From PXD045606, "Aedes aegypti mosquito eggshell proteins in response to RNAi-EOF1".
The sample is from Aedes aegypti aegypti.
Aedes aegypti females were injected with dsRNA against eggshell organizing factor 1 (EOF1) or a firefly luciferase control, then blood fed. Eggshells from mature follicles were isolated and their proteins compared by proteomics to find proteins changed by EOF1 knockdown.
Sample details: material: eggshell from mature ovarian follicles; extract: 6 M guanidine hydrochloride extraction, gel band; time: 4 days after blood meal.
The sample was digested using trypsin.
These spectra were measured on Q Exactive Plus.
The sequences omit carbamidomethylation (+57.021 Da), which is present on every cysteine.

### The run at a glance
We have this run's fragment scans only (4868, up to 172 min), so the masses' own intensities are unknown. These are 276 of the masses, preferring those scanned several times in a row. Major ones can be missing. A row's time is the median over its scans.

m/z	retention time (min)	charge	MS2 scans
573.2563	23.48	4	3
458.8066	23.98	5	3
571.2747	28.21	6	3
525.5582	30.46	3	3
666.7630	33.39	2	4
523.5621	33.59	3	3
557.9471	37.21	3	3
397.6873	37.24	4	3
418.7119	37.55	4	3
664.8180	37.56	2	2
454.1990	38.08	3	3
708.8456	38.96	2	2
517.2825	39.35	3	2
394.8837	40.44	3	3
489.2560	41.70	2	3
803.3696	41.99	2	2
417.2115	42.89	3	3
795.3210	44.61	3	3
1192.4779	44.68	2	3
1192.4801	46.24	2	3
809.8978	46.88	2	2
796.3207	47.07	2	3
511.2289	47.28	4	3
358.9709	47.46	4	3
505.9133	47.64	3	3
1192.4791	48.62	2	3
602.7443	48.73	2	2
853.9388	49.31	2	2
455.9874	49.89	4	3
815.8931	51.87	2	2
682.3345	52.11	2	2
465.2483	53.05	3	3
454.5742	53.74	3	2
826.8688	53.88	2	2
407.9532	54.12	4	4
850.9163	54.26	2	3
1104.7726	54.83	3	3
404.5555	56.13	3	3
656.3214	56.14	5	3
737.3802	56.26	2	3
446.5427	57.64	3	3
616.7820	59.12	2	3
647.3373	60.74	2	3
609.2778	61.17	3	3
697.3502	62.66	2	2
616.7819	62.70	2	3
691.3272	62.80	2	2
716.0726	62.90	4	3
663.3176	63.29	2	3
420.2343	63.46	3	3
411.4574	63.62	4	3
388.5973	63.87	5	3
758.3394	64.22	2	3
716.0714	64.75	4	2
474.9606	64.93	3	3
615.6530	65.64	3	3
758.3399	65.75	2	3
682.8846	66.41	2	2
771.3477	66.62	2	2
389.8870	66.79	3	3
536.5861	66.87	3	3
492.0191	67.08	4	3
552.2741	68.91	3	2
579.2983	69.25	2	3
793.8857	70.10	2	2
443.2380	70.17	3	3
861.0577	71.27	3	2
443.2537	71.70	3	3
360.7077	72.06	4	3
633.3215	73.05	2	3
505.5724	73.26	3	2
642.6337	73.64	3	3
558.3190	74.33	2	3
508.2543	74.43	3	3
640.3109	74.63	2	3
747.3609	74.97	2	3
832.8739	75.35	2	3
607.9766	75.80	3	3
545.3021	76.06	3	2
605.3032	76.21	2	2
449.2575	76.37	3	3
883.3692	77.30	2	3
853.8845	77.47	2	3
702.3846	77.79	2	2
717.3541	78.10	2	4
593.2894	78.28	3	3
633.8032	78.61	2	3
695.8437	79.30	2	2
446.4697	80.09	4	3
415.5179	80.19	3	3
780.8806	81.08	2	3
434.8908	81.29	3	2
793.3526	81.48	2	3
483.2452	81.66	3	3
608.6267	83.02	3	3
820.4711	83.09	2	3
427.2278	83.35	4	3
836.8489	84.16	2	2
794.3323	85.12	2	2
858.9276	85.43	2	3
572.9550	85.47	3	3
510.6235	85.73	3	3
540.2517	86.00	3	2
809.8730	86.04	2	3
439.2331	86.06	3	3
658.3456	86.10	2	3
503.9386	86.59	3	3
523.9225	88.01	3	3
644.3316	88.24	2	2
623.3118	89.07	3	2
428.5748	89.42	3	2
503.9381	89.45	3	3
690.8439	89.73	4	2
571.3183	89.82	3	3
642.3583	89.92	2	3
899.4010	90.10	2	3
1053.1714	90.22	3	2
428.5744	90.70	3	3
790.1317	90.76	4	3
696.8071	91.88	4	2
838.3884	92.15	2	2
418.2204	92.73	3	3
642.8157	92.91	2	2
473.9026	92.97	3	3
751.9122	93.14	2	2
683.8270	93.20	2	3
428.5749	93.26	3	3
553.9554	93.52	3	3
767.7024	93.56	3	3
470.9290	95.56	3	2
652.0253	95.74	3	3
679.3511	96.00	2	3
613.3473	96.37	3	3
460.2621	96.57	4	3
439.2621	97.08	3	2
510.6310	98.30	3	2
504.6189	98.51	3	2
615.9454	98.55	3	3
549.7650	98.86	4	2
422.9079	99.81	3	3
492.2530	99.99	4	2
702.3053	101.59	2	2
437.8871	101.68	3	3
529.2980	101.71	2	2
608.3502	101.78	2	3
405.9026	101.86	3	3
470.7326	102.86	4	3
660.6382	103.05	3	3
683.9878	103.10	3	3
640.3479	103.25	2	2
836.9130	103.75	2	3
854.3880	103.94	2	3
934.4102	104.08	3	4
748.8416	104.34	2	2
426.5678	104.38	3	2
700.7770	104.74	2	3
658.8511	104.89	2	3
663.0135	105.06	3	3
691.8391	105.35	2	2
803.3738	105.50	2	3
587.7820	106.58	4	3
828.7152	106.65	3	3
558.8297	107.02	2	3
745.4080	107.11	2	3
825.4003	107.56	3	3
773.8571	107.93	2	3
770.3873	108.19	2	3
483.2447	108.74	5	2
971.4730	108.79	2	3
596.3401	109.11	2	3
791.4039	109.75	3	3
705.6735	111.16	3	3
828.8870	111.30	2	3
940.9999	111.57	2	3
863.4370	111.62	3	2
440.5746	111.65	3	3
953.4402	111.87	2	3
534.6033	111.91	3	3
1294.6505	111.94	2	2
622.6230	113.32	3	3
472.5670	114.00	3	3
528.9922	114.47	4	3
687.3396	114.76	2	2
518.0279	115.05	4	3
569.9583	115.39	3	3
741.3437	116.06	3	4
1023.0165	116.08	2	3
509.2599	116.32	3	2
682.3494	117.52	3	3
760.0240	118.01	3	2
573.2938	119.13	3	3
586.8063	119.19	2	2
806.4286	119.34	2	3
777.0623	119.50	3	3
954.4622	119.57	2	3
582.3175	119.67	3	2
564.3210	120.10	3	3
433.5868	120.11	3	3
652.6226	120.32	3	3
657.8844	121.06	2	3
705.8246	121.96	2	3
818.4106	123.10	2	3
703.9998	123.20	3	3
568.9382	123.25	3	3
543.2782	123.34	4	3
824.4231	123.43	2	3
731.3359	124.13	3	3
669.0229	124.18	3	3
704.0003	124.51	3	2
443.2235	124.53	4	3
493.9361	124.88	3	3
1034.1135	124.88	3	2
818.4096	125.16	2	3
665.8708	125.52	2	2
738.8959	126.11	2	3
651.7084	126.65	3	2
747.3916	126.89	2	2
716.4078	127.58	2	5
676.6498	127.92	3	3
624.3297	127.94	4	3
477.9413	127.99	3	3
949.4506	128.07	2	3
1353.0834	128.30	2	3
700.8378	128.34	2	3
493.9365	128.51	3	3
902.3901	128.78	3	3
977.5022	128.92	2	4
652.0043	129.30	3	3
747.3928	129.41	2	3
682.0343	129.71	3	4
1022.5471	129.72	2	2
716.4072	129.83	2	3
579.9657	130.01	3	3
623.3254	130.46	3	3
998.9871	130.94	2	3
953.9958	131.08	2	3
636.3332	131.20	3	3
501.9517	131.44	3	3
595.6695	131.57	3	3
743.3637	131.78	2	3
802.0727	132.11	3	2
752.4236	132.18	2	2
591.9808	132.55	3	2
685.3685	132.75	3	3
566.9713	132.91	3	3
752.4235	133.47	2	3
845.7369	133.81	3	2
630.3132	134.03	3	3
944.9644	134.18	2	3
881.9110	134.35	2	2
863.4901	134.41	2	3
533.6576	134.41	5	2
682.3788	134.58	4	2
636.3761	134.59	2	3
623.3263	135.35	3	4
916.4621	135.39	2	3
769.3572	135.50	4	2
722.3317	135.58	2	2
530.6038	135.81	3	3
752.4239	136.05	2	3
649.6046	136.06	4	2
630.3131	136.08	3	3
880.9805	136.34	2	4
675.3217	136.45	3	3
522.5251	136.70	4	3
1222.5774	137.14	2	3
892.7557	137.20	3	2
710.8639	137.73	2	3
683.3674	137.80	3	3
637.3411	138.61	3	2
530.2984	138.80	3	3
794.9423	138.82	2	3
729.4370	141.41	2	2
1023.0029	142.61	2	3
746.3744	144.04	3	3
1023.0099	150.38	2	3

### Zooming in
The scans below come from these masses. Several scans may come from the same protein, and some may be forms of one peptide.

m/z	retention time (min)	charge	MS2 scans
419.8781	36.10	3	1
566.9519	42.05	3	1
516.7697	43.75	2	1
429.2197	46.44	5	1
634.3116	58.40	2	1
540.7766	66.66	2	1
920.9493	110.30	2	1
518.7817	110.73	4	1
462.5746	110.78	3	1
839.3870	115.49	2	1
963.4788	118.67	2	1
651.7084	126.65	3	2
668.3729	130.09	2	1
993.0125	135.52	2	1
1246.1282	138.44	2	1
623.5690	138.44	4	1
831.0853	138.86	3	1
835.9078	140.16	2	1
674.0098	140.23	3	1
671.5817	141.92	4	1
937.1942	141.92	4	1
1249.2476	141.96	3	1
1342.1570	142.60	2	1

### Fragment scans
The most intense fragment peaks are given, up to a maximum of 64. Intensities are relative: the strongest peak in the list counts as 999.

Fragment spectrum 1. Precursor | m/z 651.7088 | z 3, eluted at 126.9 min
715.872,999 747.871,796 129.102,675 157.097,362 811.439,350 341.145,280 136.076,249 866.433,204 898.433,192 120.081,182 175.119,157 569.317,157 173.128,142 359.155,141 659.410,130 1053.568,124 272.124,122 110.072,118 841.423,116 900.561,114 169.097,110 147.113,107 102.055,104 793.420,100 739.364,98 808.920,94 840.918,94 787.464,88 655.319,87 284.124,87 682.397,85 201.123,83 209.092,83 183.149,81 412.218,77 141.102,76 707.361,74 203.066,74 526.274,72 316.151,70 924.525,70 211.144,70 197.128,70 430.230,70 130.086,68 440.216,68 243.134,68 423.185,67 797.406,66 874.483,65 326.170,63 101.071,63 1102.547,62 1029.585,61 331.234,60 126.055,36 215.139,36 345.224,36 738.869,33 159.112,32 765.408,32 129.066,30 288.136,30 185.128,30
Annotation: 147.113 [y1], 331.234 [y3], 659.410 [y6], 787.464 [y7], 900.561 [y8], 1029.585 [y9], 569.317 [b5], 682.397 [b6], 811.439 [b7], 924.525 [b8], 1053.568 [b9], 129.102 [y1-H2O], 130.086 [y1-NH3], 793.420 [b7-H2O], 101.071 [Q immonium], 102.055 [E immonium]
Likeliest peptide: RNVQALEIELQSQLALK
Confidence: 99%
Protein: Keratin, type I cytoskeletal 10 (KRT10, P13645, Homo sapiens) (or a close relative), a common contaminant

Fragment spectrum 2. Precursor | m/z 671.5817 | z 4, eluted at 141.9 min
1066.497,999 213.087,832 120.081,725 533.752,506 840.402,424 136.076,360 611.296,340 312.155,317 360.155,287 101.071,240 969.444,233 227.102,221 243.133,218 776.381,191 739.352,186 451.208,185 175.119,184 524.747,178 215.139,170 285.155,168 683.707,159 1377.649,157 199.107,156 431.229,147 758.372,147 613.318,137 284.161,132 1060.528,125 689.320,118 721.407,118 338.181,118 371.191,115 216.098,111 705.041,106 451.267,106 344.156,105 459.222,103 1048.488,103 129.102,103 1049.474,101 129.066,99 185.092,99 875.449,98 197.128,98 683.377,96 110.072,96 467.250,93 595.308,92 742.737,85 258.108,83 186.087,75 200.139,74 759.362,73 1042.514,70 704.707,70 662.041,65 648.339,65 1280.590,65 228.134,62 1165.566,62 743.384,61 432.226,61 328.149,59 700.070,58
Annotation: 175.119 [y1], 338.181 [y2], 451.267 [y3], 611.296 [y4], 739.352 [y5], 840.402 [y6], 969.444 [y7], 1066.497 [y8], 533.752 [y8 2+], 1165.566 [y9], 1280.590 [y10], 1377.649 [y11], 689.320 [y11 2+], 243.133 [b2], 613.318 [b5], 776.381 [b6], 875.449 [b7], 1060.528 [b9], 1048.488 [y8-H2O], 1049.474 [y8-NH3], 524.747 [y8-H2O 2+], 467.250 [b4-H2O], 595.308 [b5-H2O], 758.372 [b6-H2O], 759.362 [b6-NH3], 1042.514 [b9-H2O], 215.139 [a2], 185.092 [internal PD-CO], 186.087 [internal QG], 197.128 [internal VP], 199.107 [internal PE-CO], 200.139 [internal VQ-CO], 213.087 [internal PD], 227.102 [internal PE], 228.134 [internal VQ], 258.108 [internal EQ], 285.155 [internal VQG], 312.155 [internal PDV], 328.149 [internal PET], 360.155 [internal FPD], 371.191 [internal LEQ], 432.226 [internal QGVF], 459.222 [internal VFPD], 101.071 [Q immonium], 120.081 [F immonium], 136.076 [Y immonium]
Likeliest peptide: ELLEQYVQGVFPDVPETQCLYR
Confidence: 99%
Protein: AAEL006393-PA (AaeL_AAEL006393, Q176E6)

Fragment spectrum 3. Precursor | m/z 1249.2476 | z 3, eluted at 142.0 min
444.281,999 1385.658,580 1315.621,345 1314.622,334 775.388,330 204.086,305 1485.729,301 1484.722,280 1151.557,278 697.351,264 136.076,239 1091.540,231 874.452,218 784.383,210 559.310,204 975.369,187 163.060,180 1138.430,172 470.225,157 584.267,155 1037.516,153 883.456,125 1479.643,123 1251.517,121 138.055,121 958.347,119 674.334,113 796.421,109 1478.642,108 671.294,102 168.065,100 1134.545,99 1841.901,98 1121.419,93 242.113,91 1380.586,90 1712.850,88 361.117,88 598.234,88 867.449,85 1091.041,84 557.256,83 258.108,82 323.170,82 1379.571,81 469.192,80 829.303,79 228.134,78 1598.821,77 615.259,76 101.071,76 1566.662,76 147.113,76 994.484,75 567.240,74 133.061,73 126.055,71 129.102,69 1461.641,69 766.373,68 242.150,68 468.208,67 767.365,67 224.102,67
Annotation: 147.113 [y1], 444.281 [y4], 559.310 [y5], 674.334 [y6], 775.388 [y7], 874.452 [y8], 1037.516 [y9], 1151.557 [y10], 1314.622 [y11], 1385.658 [y12], 1484.722 [y13], 1091.041 [y20 2+], 1134.545 [y21 2+], 258.108 [b2], 615.259 [b5], 975.369 [b8], 1138.430 [b9], 1251.517 [b10], 1379.571 [b11], 1478.642 [b12], 129.102 [y1-H2O], 468.208 [b4-H2O], 469.192 [b4-NH3], 598.234 [b5-NH3], 829.303 [b7-NH3], 958.347 [b8-NH3], 1121.419 [b9-NH3], 101.071 [a1], 224.102 [internal SPG-H2O], 228.134 [internal QV], 242.113 [internal SPG], 242.150 [internal LQ], 361.117 [internal ECA], 470.225 [internal PGSVE], 584.267 [internal PGSVEN], 136.076 [Y immonium], 1315.621 [y11 iso1], 1380.586 [b11 iso1], 1479.643 [b12 iso1], 1485.729 [y13 iso1]
Likeliest peptide: QELDECAEYLQVSPGSVENLVAYNYVTDDPSLK
Confidence: 99%
Protein: AAEL006393-PA (AaeL_AAEL006393, Q176E6)

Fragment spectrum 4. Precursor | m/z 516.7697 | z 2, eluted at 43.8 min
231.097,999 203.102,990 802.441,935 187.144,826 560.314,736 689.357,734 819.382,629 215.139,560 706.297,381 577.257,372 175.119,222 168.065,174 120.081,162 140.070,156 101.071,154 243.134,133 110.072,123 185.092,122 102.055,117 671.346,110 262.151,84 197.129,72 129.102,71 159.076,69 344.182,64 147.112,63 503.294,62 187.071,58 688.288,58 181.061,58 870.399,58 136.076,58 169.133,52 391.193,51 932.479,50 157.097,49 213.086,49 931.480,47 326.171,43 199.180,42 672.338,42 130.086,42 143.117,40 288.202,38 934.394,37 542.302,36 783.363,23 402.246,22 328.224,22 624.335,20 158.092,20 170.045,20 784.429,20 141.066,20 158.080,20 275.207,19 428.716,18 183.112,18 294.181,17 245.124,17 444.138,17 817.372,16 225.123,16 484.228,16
Annotation: 175.119 [y1], 288.202 [y2], 402.246 [y3], 503.294 [y4], 560.314 [y5], 689.357 [y6], 802.441 [y7], 931.480 [y8], 231.097 [b2], 344.182 [b3], 158.092 [y1-NH3], 542.302 [y5-H2O], 671.346 [y6-H2O], 784.429 [y7-H2O], 213.086 [b2-H2O], 326.171 [b3-H2O], 203.102 [a2], 141.066 [internal GT-H2O], 159.076 [internal GT], 187.071 [internal EG], 215.139 [internal EL-CO], 225.123 [internal EL-H2O], 243.134 [internal EL], 102.055 [E immonium], 932.479 [y8 iso1]
Likeliest peptide: TELEGTNIR
Confidence: 99%
Protein: Fasciclin (5570891, A0A6I8TXK8)

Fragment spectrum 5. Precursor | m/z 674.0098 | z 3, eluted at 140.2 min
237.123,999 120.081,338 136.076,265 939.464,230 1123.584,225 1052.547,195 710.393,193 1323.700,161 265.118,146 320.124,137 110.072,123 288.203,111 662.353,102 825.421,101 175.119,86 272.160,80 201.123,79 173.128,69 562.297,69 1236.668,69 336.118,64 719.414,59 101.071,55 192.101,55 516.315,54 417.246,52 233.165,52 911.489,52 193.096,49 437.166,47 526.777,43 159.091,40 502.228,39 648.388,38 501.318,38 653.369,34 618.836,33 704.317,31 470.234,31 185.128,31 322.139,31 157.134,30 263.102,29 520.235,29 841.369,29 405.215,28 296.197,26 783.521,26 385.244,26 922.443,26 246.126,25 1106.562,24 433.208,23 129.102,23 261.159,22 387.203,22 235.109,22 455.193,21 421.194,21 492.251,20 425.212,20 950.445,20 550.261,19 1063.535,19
Annotation: 175.119 [y1], 288.203 [y2], 417.246 [y3], 516.315 [y4], 653.369 [y5], 710.393 [y6], 825.421 [y7], 939.464 [y8], 470.234 [y8 2+], 1052.547 [y9], 526.777 [y9 2+], 1123.584 [y10], 562.297 [y10 2+], 1236.668 [y11], 618.836 [y11 2+], 1323.700 [y12], 662.353 [y12 2+], 265.118 [b2], 322.139 [b3], 437.166 [b4], 922.443 [y8-NH3], 1106.562 [y10-NH3], 1063.535 [b10-H2O], 237.123 [a2], 157.134 [internal LA-CO], 173.128 [internal IS-CO], 185.128 [internal LA], 201.123 [internal IS], 233.165 [internal FI-CO], 235.109 [internal DF-CO], 261.159 [internal FI], 263.102 [internal DF], 272.160 [internal SLA], 320.124 [internal GDF], 336.118 [internal YGD], 385.244 [internal ISLA], 433.208 [internal GDFI], 110.072 [H immonium], 120.081 [F immonium], 136.076 [Y immonium]
Likeliest peptide: TYGDFISLALNDGHVELR
Confidence: 99%
Protein: Uncharacterized protein (5575043, A0A6I8TRR8)

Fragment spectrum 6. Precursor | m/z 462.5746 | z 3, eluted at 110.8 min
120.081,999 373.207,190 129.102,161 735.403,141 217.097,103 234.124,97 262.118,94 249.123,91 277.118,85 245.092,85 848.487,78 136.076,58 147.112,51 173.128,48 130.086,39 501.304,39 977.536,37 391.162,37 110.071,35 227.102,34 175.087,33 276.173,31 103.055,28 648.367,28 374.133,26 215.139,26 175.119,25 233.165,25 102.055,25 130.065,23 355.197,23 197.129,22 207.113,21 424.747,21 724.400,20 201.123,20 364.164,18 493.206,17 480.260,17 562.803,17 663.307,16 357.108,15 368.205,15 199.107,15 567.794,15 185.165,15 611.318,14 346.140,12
Annotation: 147.112 [y1], 373.207 [y3], 501.304 [y4], 648.367 [y5], 735.403 [y6], 368.205 [y6 2+], 848.487 [y7], 424.747 [y7 2+], 977.536 [y8], 562.803 [y9 2+], 262.118 [b2], 129.102 [y1-H2O], 130.086 [y1-NH3], 355.197 [y3-H2O], 480.260 [y8-H2O 2+], 245.092 [b2-NH3], 234.124 [a2], 173.128 [internal IS-CO], 199.107 [internal PE-CO], 201.123 [internal IS], 227.102 [internal PE], 249.123 [internal FE-CO], 277.118 [internal FE], 391.162 [internal NFE], 102.055 [E immonium], 120.081 [F immonium]
Likeliest peptide: FNFEISFKPEK
Confidence: 99%
Protein: Uncharacterized protein (5575043, A0A6I8TRR8)

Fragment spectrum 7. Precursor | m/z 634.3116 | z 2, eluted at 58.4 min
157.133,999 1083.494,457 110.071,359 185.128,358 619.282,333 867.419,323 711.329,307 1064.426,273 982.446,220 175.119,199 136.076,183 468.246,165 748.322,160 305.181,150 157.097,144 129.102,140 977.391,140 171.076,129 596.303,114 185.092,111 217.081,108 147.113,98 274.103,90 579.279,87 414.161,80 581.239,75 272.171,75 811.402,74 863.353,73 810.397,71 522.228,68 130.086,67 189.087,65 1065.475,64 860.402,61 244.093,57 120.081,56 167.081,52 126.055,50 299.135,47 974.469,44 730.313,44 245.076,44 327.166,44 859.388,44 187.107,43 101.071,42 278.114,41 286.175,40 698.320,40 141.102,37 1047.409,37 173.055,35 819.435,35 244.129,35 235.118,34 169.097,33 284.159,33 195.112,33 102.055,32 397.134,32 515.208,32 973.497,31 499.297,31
Annotation: 147.113 [y1], 305.181 [y3], 468.246 [y4], 596.303 [y5], 711.329 [y6], 810.397 [y7], 867.419 [y8], 982.446 [y9], 1083.494 [y10], 185.128 [b2], 286.175 [b3], 129.102 [y1-H2O], 130.086 [y1-NH3], 579.279 [y5-NH3], 1065.475 [y10-H2O], 157.133 [a2], 157.097 [internal GV], 173.055 [internal DG], 189.087 [internal TD-CO], 217.081 [internal TD], 244.093 [internal DQ], 274.103 [internal TDG], 101.071 [Q immonium], 136.076 [Y immonium], 811.402 [y7 iso1]
Likeliest peptide: AITDGVDQYGTK
Confidence: 99%
Protein: Uncharacterized protein (5575043, A0A6I8TRR8)

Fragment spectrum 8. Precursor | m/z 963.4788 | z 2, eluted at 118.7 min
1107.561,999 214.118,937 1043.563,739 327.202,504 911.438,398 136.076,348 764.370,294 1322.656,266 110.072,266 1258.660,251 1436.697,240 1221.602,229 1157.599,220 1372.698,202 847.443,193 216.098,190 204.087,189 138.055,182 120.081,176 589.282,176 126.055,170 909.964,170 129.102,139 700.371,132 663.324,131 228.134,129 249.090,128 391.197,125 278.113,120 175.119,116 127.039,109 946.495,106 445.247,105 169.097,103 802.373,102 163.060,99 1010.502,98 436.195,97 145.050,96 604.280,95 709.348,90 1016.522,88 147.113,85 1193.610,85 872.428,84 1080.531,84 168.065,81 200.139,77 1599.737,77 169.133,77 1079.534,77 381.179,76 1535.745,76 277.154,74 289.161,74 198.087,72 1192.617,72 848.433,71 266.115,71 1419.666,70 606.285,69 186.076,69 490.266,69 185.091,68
Annotation: 175.119 [y1], 289.161 [y2], 436.195 [y3], 663.324 [y5], 764.370 [y6], 911.438 [y7], 1010.502 [y8], 1107.561 [y9], 1221.602 [y10], 1322.656 [y11], 1436.697 [y12], 214.118 [b2], 327.202 [b3], 490.266 [b4], 700.371 [y6-CH4SO], 847.443 [y7-CH4SO], 1043.563 [y9-CH4SO], 1157.599 [y10-CH4SO], 1258.660 [y11-CH4SO], 1372.698 [y12-CH4SO], 1419.666 [y12-NH3], 802.373 [b7-NH3], 198.087 [internal NT-H2O], 200.139 [internal NL-CO], 216.098 [internal NT], 228.134 [internal NL], 277.154 [internal LY], 278.113 [internal YN], 391.197 [internal NLY], 445.247 [internal PVFT], 120.081 [F immonium], 136.076 [Y immonium]
Likeliest peptide: VNLYNTNPVFTNIM(+15.99)NR
Confidence: 99%
Protein: Fasciclin (5570891, A0A6I8TXK8)

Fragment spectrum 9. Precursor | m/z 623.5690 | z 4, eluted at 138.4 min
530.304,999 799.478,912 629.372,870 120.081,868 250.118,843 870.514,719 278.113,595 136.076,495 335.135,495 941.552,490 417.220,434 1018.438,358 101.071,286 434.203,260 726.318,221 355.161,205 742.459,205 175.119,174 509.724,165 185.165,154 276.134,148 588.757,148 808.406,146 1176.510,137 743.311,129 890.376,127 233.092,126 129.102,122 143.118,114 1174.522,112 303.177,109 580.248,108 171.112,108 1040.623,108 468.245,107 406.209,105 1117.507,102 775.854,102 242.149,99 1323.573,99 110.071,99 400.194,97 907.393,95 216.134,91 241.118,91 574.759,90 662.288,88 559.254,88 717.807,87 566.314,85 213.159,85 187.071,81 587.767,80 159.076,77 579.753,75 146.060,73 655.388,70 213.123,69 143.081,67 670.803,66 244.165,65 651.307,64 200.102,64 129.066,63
Annotation: 175.119 [y1], 303.177 [y2], 417.220 [y3], 530.304 [y4], 629.372 [y5], 742.459 [y6], 799.478 [y7], 870.514 [y8], 941.552 [y9], 1040.623 [y10], 278.113 [b2], 335.135 [b3], 434.203 [b4], 1176.510 [b11], 588.757 [b11 2+], 1323.573 [b12], 662.288 [b12 2+], 726.318 [b13 2+], 775.854 [b14 2+], 400.194 [y3-NH3], 579.753 [b11-H2O 2+], 580.248 [b11-NH3 2+], 717.807 [b13-NH3 2+], 250.118 [a2], 406.209 [a4], 129.066 [internal AG], 143.081 [internal AA], 143.118 [internal VA-CO], 171.112 [internal VA], 185.165 [internal LV-CO], 200.102 [internal AAG], 213.159 [internal LV], 242.149 [internal VAA], 276.134 [internal FQ], 101.071 [Q immonium], 110.071 [H immonium], 120.081 [F immonium], 136.076 [Y immonium]
Likeliest peptide: NYGVPNHSGSYFQVAAGLVLNQR
Confidence: 99%
Protein: AAEL006393-PA (AaeL_AAEL006393, Q176E6)

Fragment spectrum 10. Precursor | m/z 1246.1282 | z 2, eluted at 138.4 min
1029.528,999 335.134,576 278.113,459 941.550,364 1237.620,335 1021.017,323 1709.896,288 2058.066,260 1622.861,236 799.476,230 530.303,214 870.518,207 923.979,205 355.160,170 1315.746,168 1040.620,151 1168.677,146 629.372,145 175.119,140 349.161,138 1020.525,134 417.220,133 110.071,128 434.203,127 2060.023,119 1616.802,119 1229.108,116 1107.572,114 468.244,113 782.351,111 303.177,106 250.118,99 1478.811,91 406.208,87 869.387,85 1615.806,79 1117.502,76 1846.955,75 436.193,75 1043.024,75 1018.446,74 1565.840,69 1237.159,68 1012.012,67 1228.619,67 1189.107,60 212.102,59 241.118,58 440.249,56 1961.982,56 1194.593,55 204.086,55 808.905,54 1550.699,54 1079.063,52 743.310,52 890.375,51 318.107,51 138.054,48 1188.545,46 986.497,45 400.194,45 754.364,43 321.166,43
The same neutral mass as scan 9, at another charge and at about the same time. Recurring here: that scan's y2, y3, y4, y5, y7, y8, y9 and y10.
Annotation: 175.119 [y1], 303.177 [y2], 417.220 [y3], 530.303 [y4], 629.372 [y5], 799.476 [y7], 870.518 [y8], 941.550 [y9], 1040.620 [y10], 1168.677 [y11], 1315.746 [y12], 1478.811 [y13], 1565.840 [y14], 1622.861 [y15], 1709.896 [y16], 1846.955 [y17], 923.979 [y17 2+], 1029.528 [y19 2+], 1079.063 [y20 2+], 1107.572 [y21 2+], 1189.107 [y22 2+], 278.113 [b2], 335.134 [b3], 434.203 [b4], 782.351 [b7], 869.387 [b8], 1550.699 [b14], 400.194 [y3-NH3], 1020.525 [y19-H2O 2+], 1021.017 [y19-NH3 2+], 318.107 [b3-NH3], 250.118 [a2], 406.208 [a4], 754.364 [a7], 1237.620 [parent-NH3 2+], 212.102 [internal PN], 349.161 [internal PNH], 436.193 [internal PNHS], 110.071 [H immonium]
Likeliest peptide: NYGVPNHSGSYFQVAAGLVLNQR
Confidence: 99%
Protein: AAEL006393-PA (AaeL_AAEL006393, Q176E6)

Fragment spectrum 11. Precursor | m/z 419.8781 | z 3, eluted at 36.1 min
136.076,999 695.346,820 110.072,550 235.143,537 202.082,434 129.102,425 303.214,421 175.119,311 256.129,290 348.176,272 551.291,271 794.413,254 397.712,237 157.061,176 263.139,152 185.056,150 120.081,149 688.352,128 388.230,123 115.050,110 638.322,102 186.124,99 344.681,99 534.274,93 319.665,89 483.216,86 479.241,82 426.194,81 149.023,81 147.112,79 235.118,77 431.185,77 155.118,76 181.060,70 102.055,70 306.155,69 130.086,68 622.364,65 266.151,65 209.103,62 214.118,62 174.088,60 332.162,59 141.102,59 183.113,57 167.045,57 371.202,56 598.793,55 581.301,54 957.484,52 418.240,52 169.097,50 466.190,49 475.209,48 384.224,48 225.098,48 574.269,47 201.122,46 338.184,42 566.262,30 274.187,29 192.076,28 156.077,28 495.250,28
Annotation: 175.119 [y1], 303.214 [y2], 418.240 [y3], 581.301 [y4], 638.322 [y5], 319.665 [y5 2+], 695.346 [y6], 348.176 [y6 2+], 794.413 [y7], 397.712 [y7 2+], 957.484 [y8], 479.241 [y8 2+], 202.082 [b2], 185.056 [b2-NH3], 174.088 [a2], 115.050 [internal GG], 186.124 [internal NV-CO], 214.118 [internal NV], 235.143 [internal VY-CO], 263.139 [internal VY], 136.076 [Y immonium]
Likeliest peptide: SNVYVGGYDKR
Confidence: 99%
Protein: Uncharacterized protein (5575043, A0A6I8TRR8)

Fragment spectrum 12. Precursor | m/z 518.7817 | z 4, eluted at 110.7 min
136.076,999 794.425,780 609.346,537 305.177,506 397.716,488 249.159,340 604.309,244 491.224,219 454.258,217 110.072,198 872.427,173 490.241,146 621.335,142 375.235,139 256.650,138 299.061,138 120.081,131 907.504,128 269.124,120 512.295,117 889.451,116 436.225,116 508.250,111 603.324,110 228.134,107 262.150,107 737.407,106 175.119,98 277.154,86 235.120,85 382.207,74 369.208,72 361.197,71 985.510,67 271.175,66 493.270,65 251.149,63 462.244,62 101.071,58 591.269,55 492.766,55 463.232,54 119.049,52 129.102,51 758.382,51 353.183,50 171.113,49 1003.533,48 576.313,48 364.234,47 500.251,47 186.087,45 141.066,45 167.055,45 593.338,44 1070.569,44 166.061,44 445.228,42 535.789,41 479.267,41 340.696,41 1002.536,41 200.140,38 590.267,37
Annotation: 175.119 [y1], 262.150 [y2], 375.235 [y3], 512.295 [y4], 256.650 [y4 2+], 609.346 [y5], 305.177 [y5 2+], 340.696 [y6 2+], 737.407 [y7], 369.208 [y7 2+], 794.425 [y8], 397.716 [y8 2+], 907.504 [y9], 454.258 [y9 2+], 1070.569 [y10], 535.789 [y10 2+], 508.250 [b4], 621.335 [b5], 889.451 [b8], 445.228 [b8 2+], 1002.536 [b9], 353.183 [b3-H2O], 490.241 [b4-H2O], 491.224 [b4-NH3], 603.324 [b5-H2O], 604.309 [b5-NH3], 758.382 [b7-NH3], 872.427 [b8-NH3], 436.225 [b8-H2O 2+], 985.510 [b9-NH3], 492.766 [b9-H2O 2+], 101.071 [a1], 593.338 [a5], 171.113 [internal IG], 186.087 [internal GGA], 200.140 [internal NL-CO], 228.134 [internal NL], 235.120 [internal PH], 249.159 [internal LY-CO], 251.149 [internal IH], 269.124 [internal PGN], 277.154 [internal LY], 364.234 [internal IHL], 382.207 [internal LPGN], 110.072 [H immonium], 136.076 [Y immonium], 493.270 [b9-H2O 2+ iso1], 1003.533 [b9 iso1]
Likeliest peptide: QEIHLPGNLYIGGAPHLSR
Confidence: 99%
Protein: Uncharacterized protein (5575043, A0A6I8TRR8)

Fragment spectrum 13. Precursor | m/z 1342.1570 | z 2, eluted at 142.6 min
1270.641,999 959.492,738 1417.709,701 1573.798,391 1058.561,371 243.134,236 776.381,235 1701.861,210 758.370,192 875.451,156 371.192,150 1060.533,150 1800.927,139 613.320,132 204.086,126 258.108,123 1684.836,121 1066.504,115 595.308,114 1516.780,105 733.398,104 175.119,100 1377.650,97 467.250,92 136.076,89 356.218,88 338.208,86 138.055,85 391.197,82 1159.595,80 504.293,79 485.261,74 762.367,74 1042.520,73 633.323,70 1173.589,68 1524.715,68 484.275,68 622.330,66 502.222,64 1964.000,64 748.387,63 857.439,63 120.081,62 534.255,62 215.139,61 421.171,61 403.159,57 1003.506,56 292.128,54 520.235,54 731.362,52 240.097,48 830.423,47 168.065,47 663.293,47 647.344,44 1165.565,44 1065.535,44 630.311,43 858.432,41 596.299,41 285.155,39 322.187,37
The same neutral mass as scan 2, at another charge. Shared peaks include that scan's b5, b6, b7, b9, y1, y8, y9 and y11.
Annotation: 175.119 [y1], 1066.504 [y8], 1165.565 [y9], 1377.650 [y11], 1524.715 [y12], 243.134 [b2], 356.218 [b3], 485.261 [b4], 613.320 [b5], 776.381 [b6], 875.451 [b7], 1003.506 [b8], 1060.533 [b9], 1159.595 [b10], 338.208 [b3-H2O], 467.250 [b4-H2O], 595.308 [b5-H2O], 758.370 [b6-H2O], 857.439 [b7-H2O], 858.432 [b7-NH3], 1042.520 [b9-H2O], 215.139 [a2], 748.387 [a6], 285.155 [internal VQG], 371.192 [internal LEQ], 391.197 [internal QYV], 403.159 [internal EQY-H2O], 421.171 [internal EQY], 484.275 [internal LLEQ], 534.255 [internal LEQY], 120.081 [F immonium], 136.076 [Y immonium]
Likeliest peptide: ELLEQYVQGVFPDVPETQCLYR
Confidence: 99%
Protein: AAEL006393-PA (AaeL_AAEL006393, Q176E6)

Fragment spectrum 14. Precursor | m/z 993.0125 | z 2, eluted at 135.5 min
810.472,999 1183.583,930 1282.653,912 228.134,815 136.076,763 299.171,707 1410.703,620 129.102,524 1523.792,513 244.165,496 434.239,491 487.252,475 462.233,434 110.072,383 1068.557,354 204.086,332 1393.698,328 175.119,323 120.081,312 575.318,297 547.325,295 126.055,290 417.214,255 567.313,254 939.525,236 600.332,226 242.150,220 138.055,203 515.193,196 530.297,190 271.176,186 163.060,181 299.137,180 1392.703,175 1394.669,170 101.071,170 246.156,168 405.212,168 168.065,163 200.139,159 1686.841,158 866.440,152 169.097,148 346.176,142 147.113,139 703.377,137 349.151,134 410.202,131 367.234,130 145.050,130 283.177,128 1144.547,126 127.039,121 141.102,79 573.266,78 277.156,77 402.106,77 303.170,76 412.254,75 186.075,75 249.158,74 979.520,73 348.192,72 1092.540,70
Annotation: 147.113 [y1], 244.165 [y2], 487.252 [y4], 600.332 [y5], 810.472 [y7], 1068.557 [y9], 1183.583 [y10], 1282.653 [y11], 1410.703 [y12], 1523.792 [y13], 228.134 [b3], 299.171 [b4], 462.233 [b5], 575.318 [b6], 703.377 [b7], 129.102 [y1-H2O], 1392.703 [y12-H2O], 200.139 [a3], 271.176 [a4], 434.239 [a5], 547.325 [a6], 242.150 [internal LQ], 249.158 [internal YL-CO], 277.156 [internal YL], 348.192 [internal LAY], 405.212 [internal YLQ], 567.313 [internal PLINE], 101.071 [Q immonium], 136.076 [Y immonium]
Likeliest peptide: GGLAYLQVDEEPLINEPK
Confidence: 99%
Protein: Uncharacterized protein (5575043, A0A6I8TRR8)

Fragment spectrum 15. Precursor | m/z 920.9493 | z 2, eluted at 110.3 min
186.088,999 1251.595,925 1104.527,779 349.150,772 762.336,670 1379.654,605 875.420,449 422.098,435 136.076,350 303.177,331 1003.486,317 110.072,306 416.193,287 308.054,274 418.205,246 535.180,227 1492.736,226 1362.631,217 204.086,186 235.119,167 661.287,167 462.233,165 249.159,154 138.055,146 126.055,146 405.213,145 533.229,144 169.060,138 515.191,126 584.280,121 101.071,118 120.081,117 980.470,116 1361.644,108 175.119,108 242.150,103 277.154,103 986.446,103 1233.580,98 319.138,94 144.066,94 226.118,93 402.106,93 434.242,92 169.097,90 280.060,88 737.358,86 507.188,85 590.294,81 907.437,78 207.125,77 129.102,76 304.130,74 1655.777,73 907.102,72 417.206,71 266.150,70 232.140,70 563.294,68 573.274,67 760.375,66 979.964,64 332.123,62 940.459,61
Annotation: 175.119 [y1], 232.140 [y2], 303.177 [y3], 418.205 [y4], 533.229 [y5], 661.287 [y6], 762.336 [y7], 875.420 [y8], 1003.486 [y9], 1104.527 [y10], 1251.595 [y11], 1379.654 [y12], 1492.736 [y13], 186.088 [b2], 349.150 [b3], 462.233 [b4], 590.294 [b5], 737.358 [b6], 986.446 [y9-NH3], 1233.580 [y11-H2O], 1361.644 [y12-H2O], 1362.631 [y12-NH3], 169.060 [b2-NH3], 332.123 [b3-NH3], 434.242 [a4], 242.150 [internal LQ], 249.159 [internal YL-CO], 277.154 [internal YL], 405.213 [internal QYL], 101.071 [Q immonium], 120.081 [F immonium], 136.076 [Y immonium]
Likeliest peptide: GQYLQFTQITQDDAGR
Confidence: 90%
Protein: Uncharacterized protein (5575043, A0A6I8TRR8)

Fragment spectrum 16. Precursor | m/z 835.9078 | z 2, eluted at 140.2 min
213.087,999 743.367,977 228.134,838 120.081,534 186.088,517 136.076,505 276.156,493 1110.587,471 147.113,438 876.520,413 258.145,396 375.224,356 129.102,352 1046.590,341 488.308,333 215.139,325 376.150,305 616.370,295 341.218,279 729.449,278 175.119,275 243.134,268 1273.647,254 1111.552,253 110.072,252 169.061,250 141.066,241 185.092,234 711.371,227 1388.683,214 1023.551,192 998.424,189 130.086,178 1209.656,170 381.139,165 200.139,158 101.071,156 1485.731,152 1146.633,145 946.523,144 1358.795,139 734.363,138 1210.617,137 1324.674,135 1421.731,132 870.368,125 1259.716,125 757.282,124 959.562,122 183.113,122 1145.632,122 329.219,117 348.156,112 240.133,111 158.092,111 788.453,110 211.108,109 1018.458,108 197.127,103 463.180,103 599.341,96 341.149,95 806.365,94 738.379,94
Annotation: 147.113 [y1], 276.156 [y2], 375.224 [y3], 488.308 [y4], 616.370 [y5], 729.449 [y6], 876.520 [y7], 1023.551 [y8], 1110.587 [y9], 1273.647 [y10], 1388.683 [y11], 1485.731 [y12], 743.367 [y12 2+], 186.088 [b2], 129.102 [y1-H2O], 130.086 [y1-NH3], 258.145 [y2-H2O], 599.341 [y5-NH3], 959.562 [y8-CH4SO], 1046.590 [y9-CH4SO], 1209.656 [y10-CH4SO], 1324.674 [y11-CH4SO], 1421.731 [y12-CH4SO], 711.371 [y12-CH4SO 2+], 734.363 [y12-H2O 2+], 169.061 [b2-NH3], 381.139 [b4-NH3], 158.092 [a2], 185.092 [internal PD-CO], 213.087 [internal PD], 341.218 [internal QLV], 376.150 [internal PDY], 463.180 [internal PDYS], 757.282 [internal PDYSM(+15.99)F], 101.071 [Q immonium], 120.081 [F immonium], 136.076 [Y immonium]
Likeliest peptide: ANPDYSM(+15.99)FLQLVEK
Confidence: 99%
Protein: Fasciclin (5570891, A0A6I8TXK8)

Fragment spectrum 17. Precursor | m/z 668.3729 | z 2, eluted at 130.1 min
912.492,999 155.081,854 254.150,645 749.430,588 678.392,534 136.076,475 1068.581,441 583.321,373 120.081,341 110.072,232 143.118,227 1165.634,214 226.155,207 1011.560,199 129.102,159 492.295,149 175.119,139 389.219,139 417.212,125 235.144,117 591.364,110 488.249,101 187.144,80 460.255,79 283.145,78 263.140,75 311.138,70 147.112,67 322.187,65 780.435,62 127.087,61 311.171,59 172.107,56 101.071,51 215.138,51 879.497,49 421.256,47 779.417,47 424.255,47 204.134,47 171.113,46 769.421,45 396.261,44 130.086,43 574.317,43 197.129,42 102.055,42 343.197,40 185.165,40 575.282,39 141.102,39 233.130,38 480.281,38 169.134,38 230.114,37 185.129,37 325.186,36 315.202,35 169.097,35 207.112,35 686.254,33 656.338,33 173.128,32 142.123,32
Annotation: 175.119 [y1], 322.187 [y2], 421.256 [y3], 492.295 [y4], 591.364 [y5], 678.392 [y6], 749.430 [y7], 912.492 [y8], 1011.560 [y9], 1068.581 [y10], 1165.634 [y11], 583.321 [y11 2+], 171.113 [b2], 325.186 [b4], 424.255 [b5], 574.317 [y11-H2O 2+], 143.118 [a2], 396.261 [a5], 127.087 [internal PG-CO], 155.081 [internal PG], 235.144 [internal VY-CO], 254.150 [internal PGV], 263.140 [internal VY], 417.212 [internal PGVY], 488.249 [internal PGVYA], 575.282 [internal PGVYAS], 120.081 [F immonium], 136.076 [Y immonium]
Likeliest peptide: GIPGVYASVAVFR
Confidence: 99%
Protein: Phenoloxidase-activating factor 2 (AaeL_AAEL002595, A0A1S4F2B1)

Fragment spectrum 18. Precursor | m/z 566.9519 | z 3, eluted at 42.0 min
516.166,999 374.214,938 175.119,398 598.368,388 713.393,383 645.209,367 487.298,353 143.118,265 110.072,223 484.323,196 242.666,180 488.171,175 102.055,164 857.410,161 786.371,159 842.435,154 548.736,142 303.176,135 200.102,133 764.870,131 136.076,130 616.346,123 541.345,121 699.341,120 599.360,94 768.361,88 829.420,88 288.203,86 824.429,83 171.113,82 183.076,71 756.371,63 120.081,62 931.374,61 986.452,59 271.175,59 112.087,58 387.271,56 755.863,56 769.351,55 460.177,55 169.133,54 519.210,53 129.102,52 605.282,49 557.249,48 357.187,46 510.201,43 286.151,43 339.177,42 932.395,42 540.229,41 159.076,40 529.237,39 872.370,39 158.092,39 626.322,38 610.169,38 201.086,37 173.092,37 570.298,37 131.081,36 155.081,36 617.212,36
Annotation: 175.119 [y1], 288.203 [y2], 387.271 [y3], 484.323 [y4], 242.666 [y4 2+], 541.345 [y5], 271.175 [y5 2+], 598.368 [y6], 713.393 [y7], 842.435 [y8], 764.870 [y14 2+], 171.113 [b2], 570.298 [b5], 699.341 [b6], 786.371 [b7], 857.410 [b8], 986.452 [b9], 158.092 [y1-NH3], 824.429 [y8-H2O], 755.863 [y14-H2O 2+], 768.361 [b7-H2O], 769.351 [b7-NH3], 143.118 [a2], 829.420 [a8], 529.237 [internal NREE], 102.055 [E immonium], 112.087 [R-NH3 immonium], 756.371 [y14-H2O 2+ iso1]
Likeliest peptide: AVNREESAEDGGPVLR
Confidence: 99%
Protein: AAEL005947-PB (AaeL_AAEL005947, A0A1S4FC01)

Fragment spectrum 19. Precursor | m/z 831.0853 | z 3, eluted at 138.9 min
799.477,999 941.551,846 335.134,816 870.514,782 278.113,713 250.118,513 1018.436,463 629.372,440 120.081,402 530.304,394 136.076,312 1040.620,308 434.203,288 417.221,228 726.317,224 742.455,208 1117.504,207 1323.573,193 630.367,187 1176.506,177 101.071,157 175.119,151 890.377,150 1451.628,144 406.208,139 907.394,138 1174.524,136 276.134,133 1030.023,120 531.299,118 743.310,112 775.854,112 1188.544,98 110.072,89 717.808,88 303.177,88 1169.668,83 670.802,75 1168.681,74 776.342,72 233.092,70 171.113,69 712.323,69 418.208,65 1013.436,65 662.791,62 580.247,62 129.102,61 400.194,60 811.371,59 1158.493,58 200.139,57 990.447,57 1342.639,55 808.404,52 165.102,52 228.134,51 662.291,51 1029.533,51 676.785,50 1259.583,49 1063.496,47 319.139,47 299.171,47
The same neutral mass as scan 10, at another charge and at about the same time. Shared peaks include scan 10's y4, y5, y7, y8, y9, y10, y11 and y19 2+.
Annotation: 175.119 [y1], 303.177 [y2], 417.221 [y3], 530.304 [y4], 629.372 [y5], 742.455 [y6], 799.477 [y7], 870.514 [y8], 941.551 [y9], 1040.620 [y10], 1168.681 [y11], 1029.533 [y19 2+], 278.113 [b2], 335.134 [b3], 434.203 [b4], 1013.436 [b10], 1176.506 [b11], 1323.573 [b12], 662.291 [b12 2+], 1451.628 [b13], 726.317 [b13 2+], 775.854 [b14 2+], 811.371 [b15 2+], 400.194 [y3-NH3], 1158.493 [b11-H2O], 580.247 [b11-NH3 2+], 717.808 [b13-NH3 2+], 250.118 [a2], 406.208 [a4], 171.113 [internal VA], 200.139 [internal QV-CO], 228.134 [internal QV], 276.134 [internal FQ], 299.171 [internal QVA], 101.071 [Q immonium], 110.072 [H immonium], 120.081 [F immonium], 136.076 [Y immonium], 662.791 [b12 2+ iso1]
Likeliest peptide: NYGVPNHSGSYFQVAAGLVLNQR
Confidence: 99%
Protein: AAEL006393-PA (AaeL_AAEL006393, Q176E6)

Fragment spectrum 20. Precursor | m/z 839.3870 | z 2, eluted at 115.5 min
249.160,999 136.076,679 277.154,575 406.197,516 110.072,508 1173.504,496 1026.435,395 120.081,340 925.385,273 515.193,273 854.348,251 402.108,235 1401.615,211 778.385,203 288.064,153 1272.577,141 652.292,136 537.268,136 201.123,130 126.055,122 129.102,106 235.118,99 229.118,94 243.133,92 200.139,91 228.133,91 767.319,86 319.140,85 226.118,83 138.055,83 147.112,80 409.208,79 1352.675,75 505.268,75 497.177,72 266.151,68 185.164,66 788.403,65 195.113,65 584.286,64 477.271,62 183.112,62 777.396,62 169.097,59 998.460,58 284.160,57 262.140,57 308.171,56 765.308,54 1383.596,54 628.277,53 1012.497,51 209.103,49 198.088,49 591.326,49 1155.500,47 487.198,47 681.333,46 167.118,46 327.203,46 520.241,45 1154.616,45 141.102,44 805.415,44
Annotation: 147.112 [y1], 262.140 [y2], 409.208 [y3], 537.268 [y4], 652.292 [y5], 767.319 [y6], 854.348 [y7], 925.385 [y8], 1026.435 [y9], 1173.504 [y10], 1272.577 [y11], 1401.615 [y12], 277.154 [b2], 406.197 [b3], 505.268 [b4], 129.102 [y1-H2O], 520.241 [y4-NH3], 1155.500 [y10-H2O], 628.277 [y11-NH3 2+], 1383.596 [y12-H2O], 249.160 [a2], 477.271 [a4], 201.123 [internal EV-CO], 229.118 [internal EV], 243.133 [internal IE], 120.081 [F immonium], 136.076 [Y immonium]
Likeliest peptide: YIEVFTASDDQFDK
Confidence: 99%
Protein: AAEL005947-PB (AaeL_AAEL005947, A0A1S4FC01)

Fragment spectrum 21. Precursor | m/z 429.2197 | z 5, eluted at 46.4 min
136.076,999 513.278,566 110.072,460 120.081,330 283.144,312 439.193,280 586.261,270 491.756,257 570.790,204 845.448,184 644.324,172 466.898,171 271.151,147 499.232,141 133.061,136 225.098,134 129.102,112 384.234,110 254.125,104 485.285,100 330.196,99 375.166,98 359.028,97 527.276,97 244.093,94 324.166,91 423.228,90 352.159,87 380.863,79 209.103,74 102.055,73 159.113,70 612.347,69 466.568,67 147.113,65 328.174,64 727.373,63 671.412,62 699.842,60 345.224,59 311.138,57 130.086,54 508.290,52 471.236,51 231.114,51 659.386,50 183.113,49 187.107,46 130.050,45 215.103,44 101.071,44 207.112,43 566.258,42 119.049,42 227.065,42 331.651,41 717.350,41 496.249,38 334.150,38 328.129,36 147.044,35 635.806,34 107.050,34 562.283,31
Annotation: 147.113 [y1], 659.386 [y6], 330.196 [y6 2+], 845.448 [y8], 423.228 [y8 2+], 491.756 [y9 2+], 328.174 [y9 3+], 527.276 [y10 2+], 570.790 [y11 2+], 380.863 [y11 3+], 644.324 [y12 2+], 271.151 [b2], 384.234 [b3], 513.278 [b4], 612.347 [b5], 727.373 [b6], 129.102 [y1-H2O], 130.086 [y1-NH3], 187.107 [y2-NH3], 562.283 [y11-NH3 2+], 635.806 [y12-NH3 2+], 699.842 [y13-NH3 2+], 254.125 [b2-NH3], 496.249 [b4-NH3], 485.285 [a4], 209.103 [internal AH], 215.103 [internal VD], 244.093 [internal DQ], 101.071 [Q immonium], 102.055 [E immonium], 110.072 [H immonium], 120.081 [F immonium]
Likeliest peptide: NRLEVDQFSAHGETRPTGK
Confidence: 99%
Protein: Uncharacterized protein (5575043, A0A6I8TRR8)

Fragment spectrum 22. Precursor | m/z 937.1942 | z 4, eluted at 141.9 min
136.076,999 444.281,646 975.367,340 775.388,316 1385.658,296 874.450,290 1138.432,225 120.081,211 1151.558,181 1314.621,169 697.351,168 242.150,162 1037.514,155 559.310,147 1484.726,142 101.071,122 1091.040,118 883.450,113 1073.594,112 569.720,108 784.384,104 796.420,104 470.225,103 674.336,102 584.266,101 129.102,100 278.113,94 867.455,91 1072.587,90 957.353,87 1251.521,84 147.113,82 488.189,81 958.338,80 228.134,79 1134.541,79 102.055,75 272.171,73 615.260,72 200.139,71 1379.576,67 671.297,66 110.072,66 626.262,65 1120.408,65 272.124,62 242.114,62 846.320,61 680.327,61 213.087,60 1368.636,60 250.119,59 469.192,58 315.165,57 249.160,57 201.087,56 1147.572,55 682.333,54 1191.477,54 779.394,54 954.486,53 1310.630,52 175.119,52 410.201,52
Same neutral mass as scan 3, at another charge and at about the same time. Recurring here: that scan's y8, y9, y10, y11, y12, y13, y20 2+ and y21 2+.
Annotation: 147.113 [y1], 444.281 [y4], 559.310 [y5], 674.336 [y6], 775.388 [y7], 874.450 [y8], 1037.514 [y9], 1151.558 [y10], 1314.621 [y11], 1385.658 [y12], 1484.726 [y13], 1091.040 [y20 2+], 1134.541 [y21 2+], 615.260 [b5], 846.320 [b7], 975.367 [b8], 1138.432 [b9], 1251.521 [b10], 1379.576 [b11], 129.102 [y1-H2O], 1368.636 [y12-NH3], 469.192 [b4-NH3], 957.353 [b8-H2O], 958.338 [b8-NH3], 101.071 [a1], 200.139 [internal QV-CO], 201.087 [internal AE], 213.087 [internal DP], 228.134 [internal QV], 242.114 [internal SPG], 242.150 [internal LQ], 250.119 [internal YN-CO], 278.113 [internal YN], 315.165 [internal QVS], 470.225 [internal PGSVE], 584.266 [internal PGSVEN], 102.055 [E immonium], 136.076 [Y immonium]
Likeliest peptide: QELDECAEYLQVSPGSVENLVAYNYVTDDPSLK
Confidence: 98%
Protein: AAEL006393-PA (AaeL_AAEL006393, Q176E6)

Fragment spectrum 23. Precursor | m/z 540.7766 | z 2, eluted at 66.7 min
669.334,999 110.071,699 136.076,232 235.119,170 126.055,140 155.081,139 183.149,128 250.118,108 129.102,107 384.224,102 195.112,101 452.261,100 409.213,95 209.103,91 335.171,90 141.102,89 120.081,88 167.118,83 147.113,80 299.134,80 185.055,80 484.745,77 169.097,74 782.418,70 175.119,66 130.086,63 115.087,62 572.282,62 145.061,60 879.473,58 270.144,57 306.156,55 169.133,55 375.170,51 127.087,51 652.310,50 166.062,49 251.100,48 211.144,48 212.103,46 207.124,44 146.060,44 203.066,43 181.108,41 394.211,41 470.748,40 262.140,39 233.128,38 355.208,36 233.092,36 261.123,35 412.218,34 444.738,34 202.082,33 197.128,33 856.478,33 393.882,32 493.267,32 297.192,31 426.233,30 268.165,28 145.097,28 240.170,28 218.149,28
Annotation: 175.119 [y1], 572.282 [y4], 669.334 [y5], 335.171 [y5 2+], 782.418 [y6], 879.473 [y7], 145.061 [b2], 202.082 [b3], 299.134 [b4], 412.218 [b5], 652.310 [y5-NH3], 394.211 [b5-H2O], 384.224 [a5], 212.103 [internal GGP], 268.165 [internal GPL], 136.076 [Y immonium]
Likeliest peptide: SGGPLPYYAR
Confidence: 99%
Protein: Uncharacterized protein (5575043, A0A6I8TRR8)

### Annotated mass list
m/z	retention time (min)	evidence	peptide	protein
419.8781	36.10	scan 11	SNVYVGGYDKR	Uncharacterized protein (A0A6I8TRR8)
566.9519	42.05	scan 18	AVNREESAEDGGPVLR	AAEL005947-PB (A0A1S4FC01)
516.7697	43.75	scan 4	TELEGTNIR	Fasciclin (A0A6I8TXK8)
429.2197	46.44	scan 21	NRLEVDQFSAHGETRPTGK	Uncharacterized protein (A0A6I8TRR8)
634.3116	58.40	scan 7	AITDGVDQYGTK	Uncharacterized protein (A0A6I8TRR8)
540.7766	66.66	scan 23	SGGPLPYYAR	Uncharacterized protein (A0A6I8TRR8)
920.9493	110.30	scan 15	GQYLQFTQITQDDAGR	Uncharacterized protein (A0A6I8TRR8)
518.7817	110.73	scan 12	QEIHLPGNLYIGGAPHLSR	Uncharacterized protein (A0A6I8TRR8)
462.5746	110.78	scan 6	FNFEISFKPEK	Uncharacterized protein (A0A6I8TRR8)
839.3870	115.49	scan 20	YIEVFTASDDQFDK	AAEL005947-PB (A0A1S4FC01)
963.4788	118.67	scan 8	VNLYNTNPVFTNIM(+15.99)NR	Fasciclin (A0A6I8TXK8)
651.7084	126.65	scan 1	RNVQALEIELQSQLALK	KRT10 of Homo sapiens (or a close relative), a contaminant
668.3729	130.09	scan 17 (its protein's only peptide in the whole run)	GIPGVYASVAVFR	Phenoloxidase-activating factor 2 (A0A1S4F2B1) (rests on one peptide)
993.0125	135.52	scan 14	GGLAYLQVDEEPLINEPK	Uncharacterized protein (A0A6I8TRR8)
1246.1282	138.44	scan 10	NYGVPNHSGSYFQVAAGLVLNQR	AAEL006393-PA (Q176E6)
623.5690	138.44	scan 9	NYGVPNHSGSYFQVAAGLVLNQR	AAEL006393-PA (Q176E6)
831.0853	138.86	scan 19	NYGVPNHSGSYFQVAAGLVLNQR	AAEL006393-PA (Q176E6)
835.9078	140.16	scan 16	ANPDYSM(+15.99)FLQLVEK	Fasciclin (A0A6I8TXK8)
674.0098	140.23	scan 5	TYGDFISLALNDGHVELR	Uncharacterized protein (A0A6I8TRR8)
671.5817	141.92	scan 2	ELLEQYVQGVFPDVPETQCLYR	AAEL006393-PA (Q176E6)
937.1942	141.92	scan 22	QELDECAEYLQVSPGSVENLVAYNYVTDDPSLK	AAEL006393-PA (Q176E6)
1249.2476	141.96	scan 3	QELDECAEYLQVSPGSVENLVAYNYVTDDPSLK	AAEL006393-PA (Q176E6)
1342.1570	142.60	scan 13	ELLEQYVQGVFPDVPETQCLYR	AAEL006393-PA (Q176E6)

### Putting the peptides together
- Scans 2, 3, 9, 10, 13, 19 and 22: 3 peptides of AAEL006393-PA (AaeL_AAEL006393, Q176E6). These scans cover residues 43-75, 181-202 and 266-288 of its 322 residues.
- Scans 4, 8 and 16: 3 peptides of Fasciclin (5570891, A0A6I8TXK8). These scans cover residues 370-378, 685-700 and 740-753 of its 890 residues.
- Scans 5, 6, 7, 11, 12, 14, 15, 21 and 23: 9 peptides of Uncharacterized protein (5575043, A0A6I8TRR8). These scans cover residues 3463-3478, 3544-3553, 3896-3906, 4173-4190, 4223-4240, 4251-4261, 4399-4410 and 4487-4524 of its 4632 residues.
- Scans 18 and 20: 2 peptides of AAEL005947-PB (AaeL_AAEL005947, A0A1S4FC01). These scans cover residues 90-119 of its 491 residues.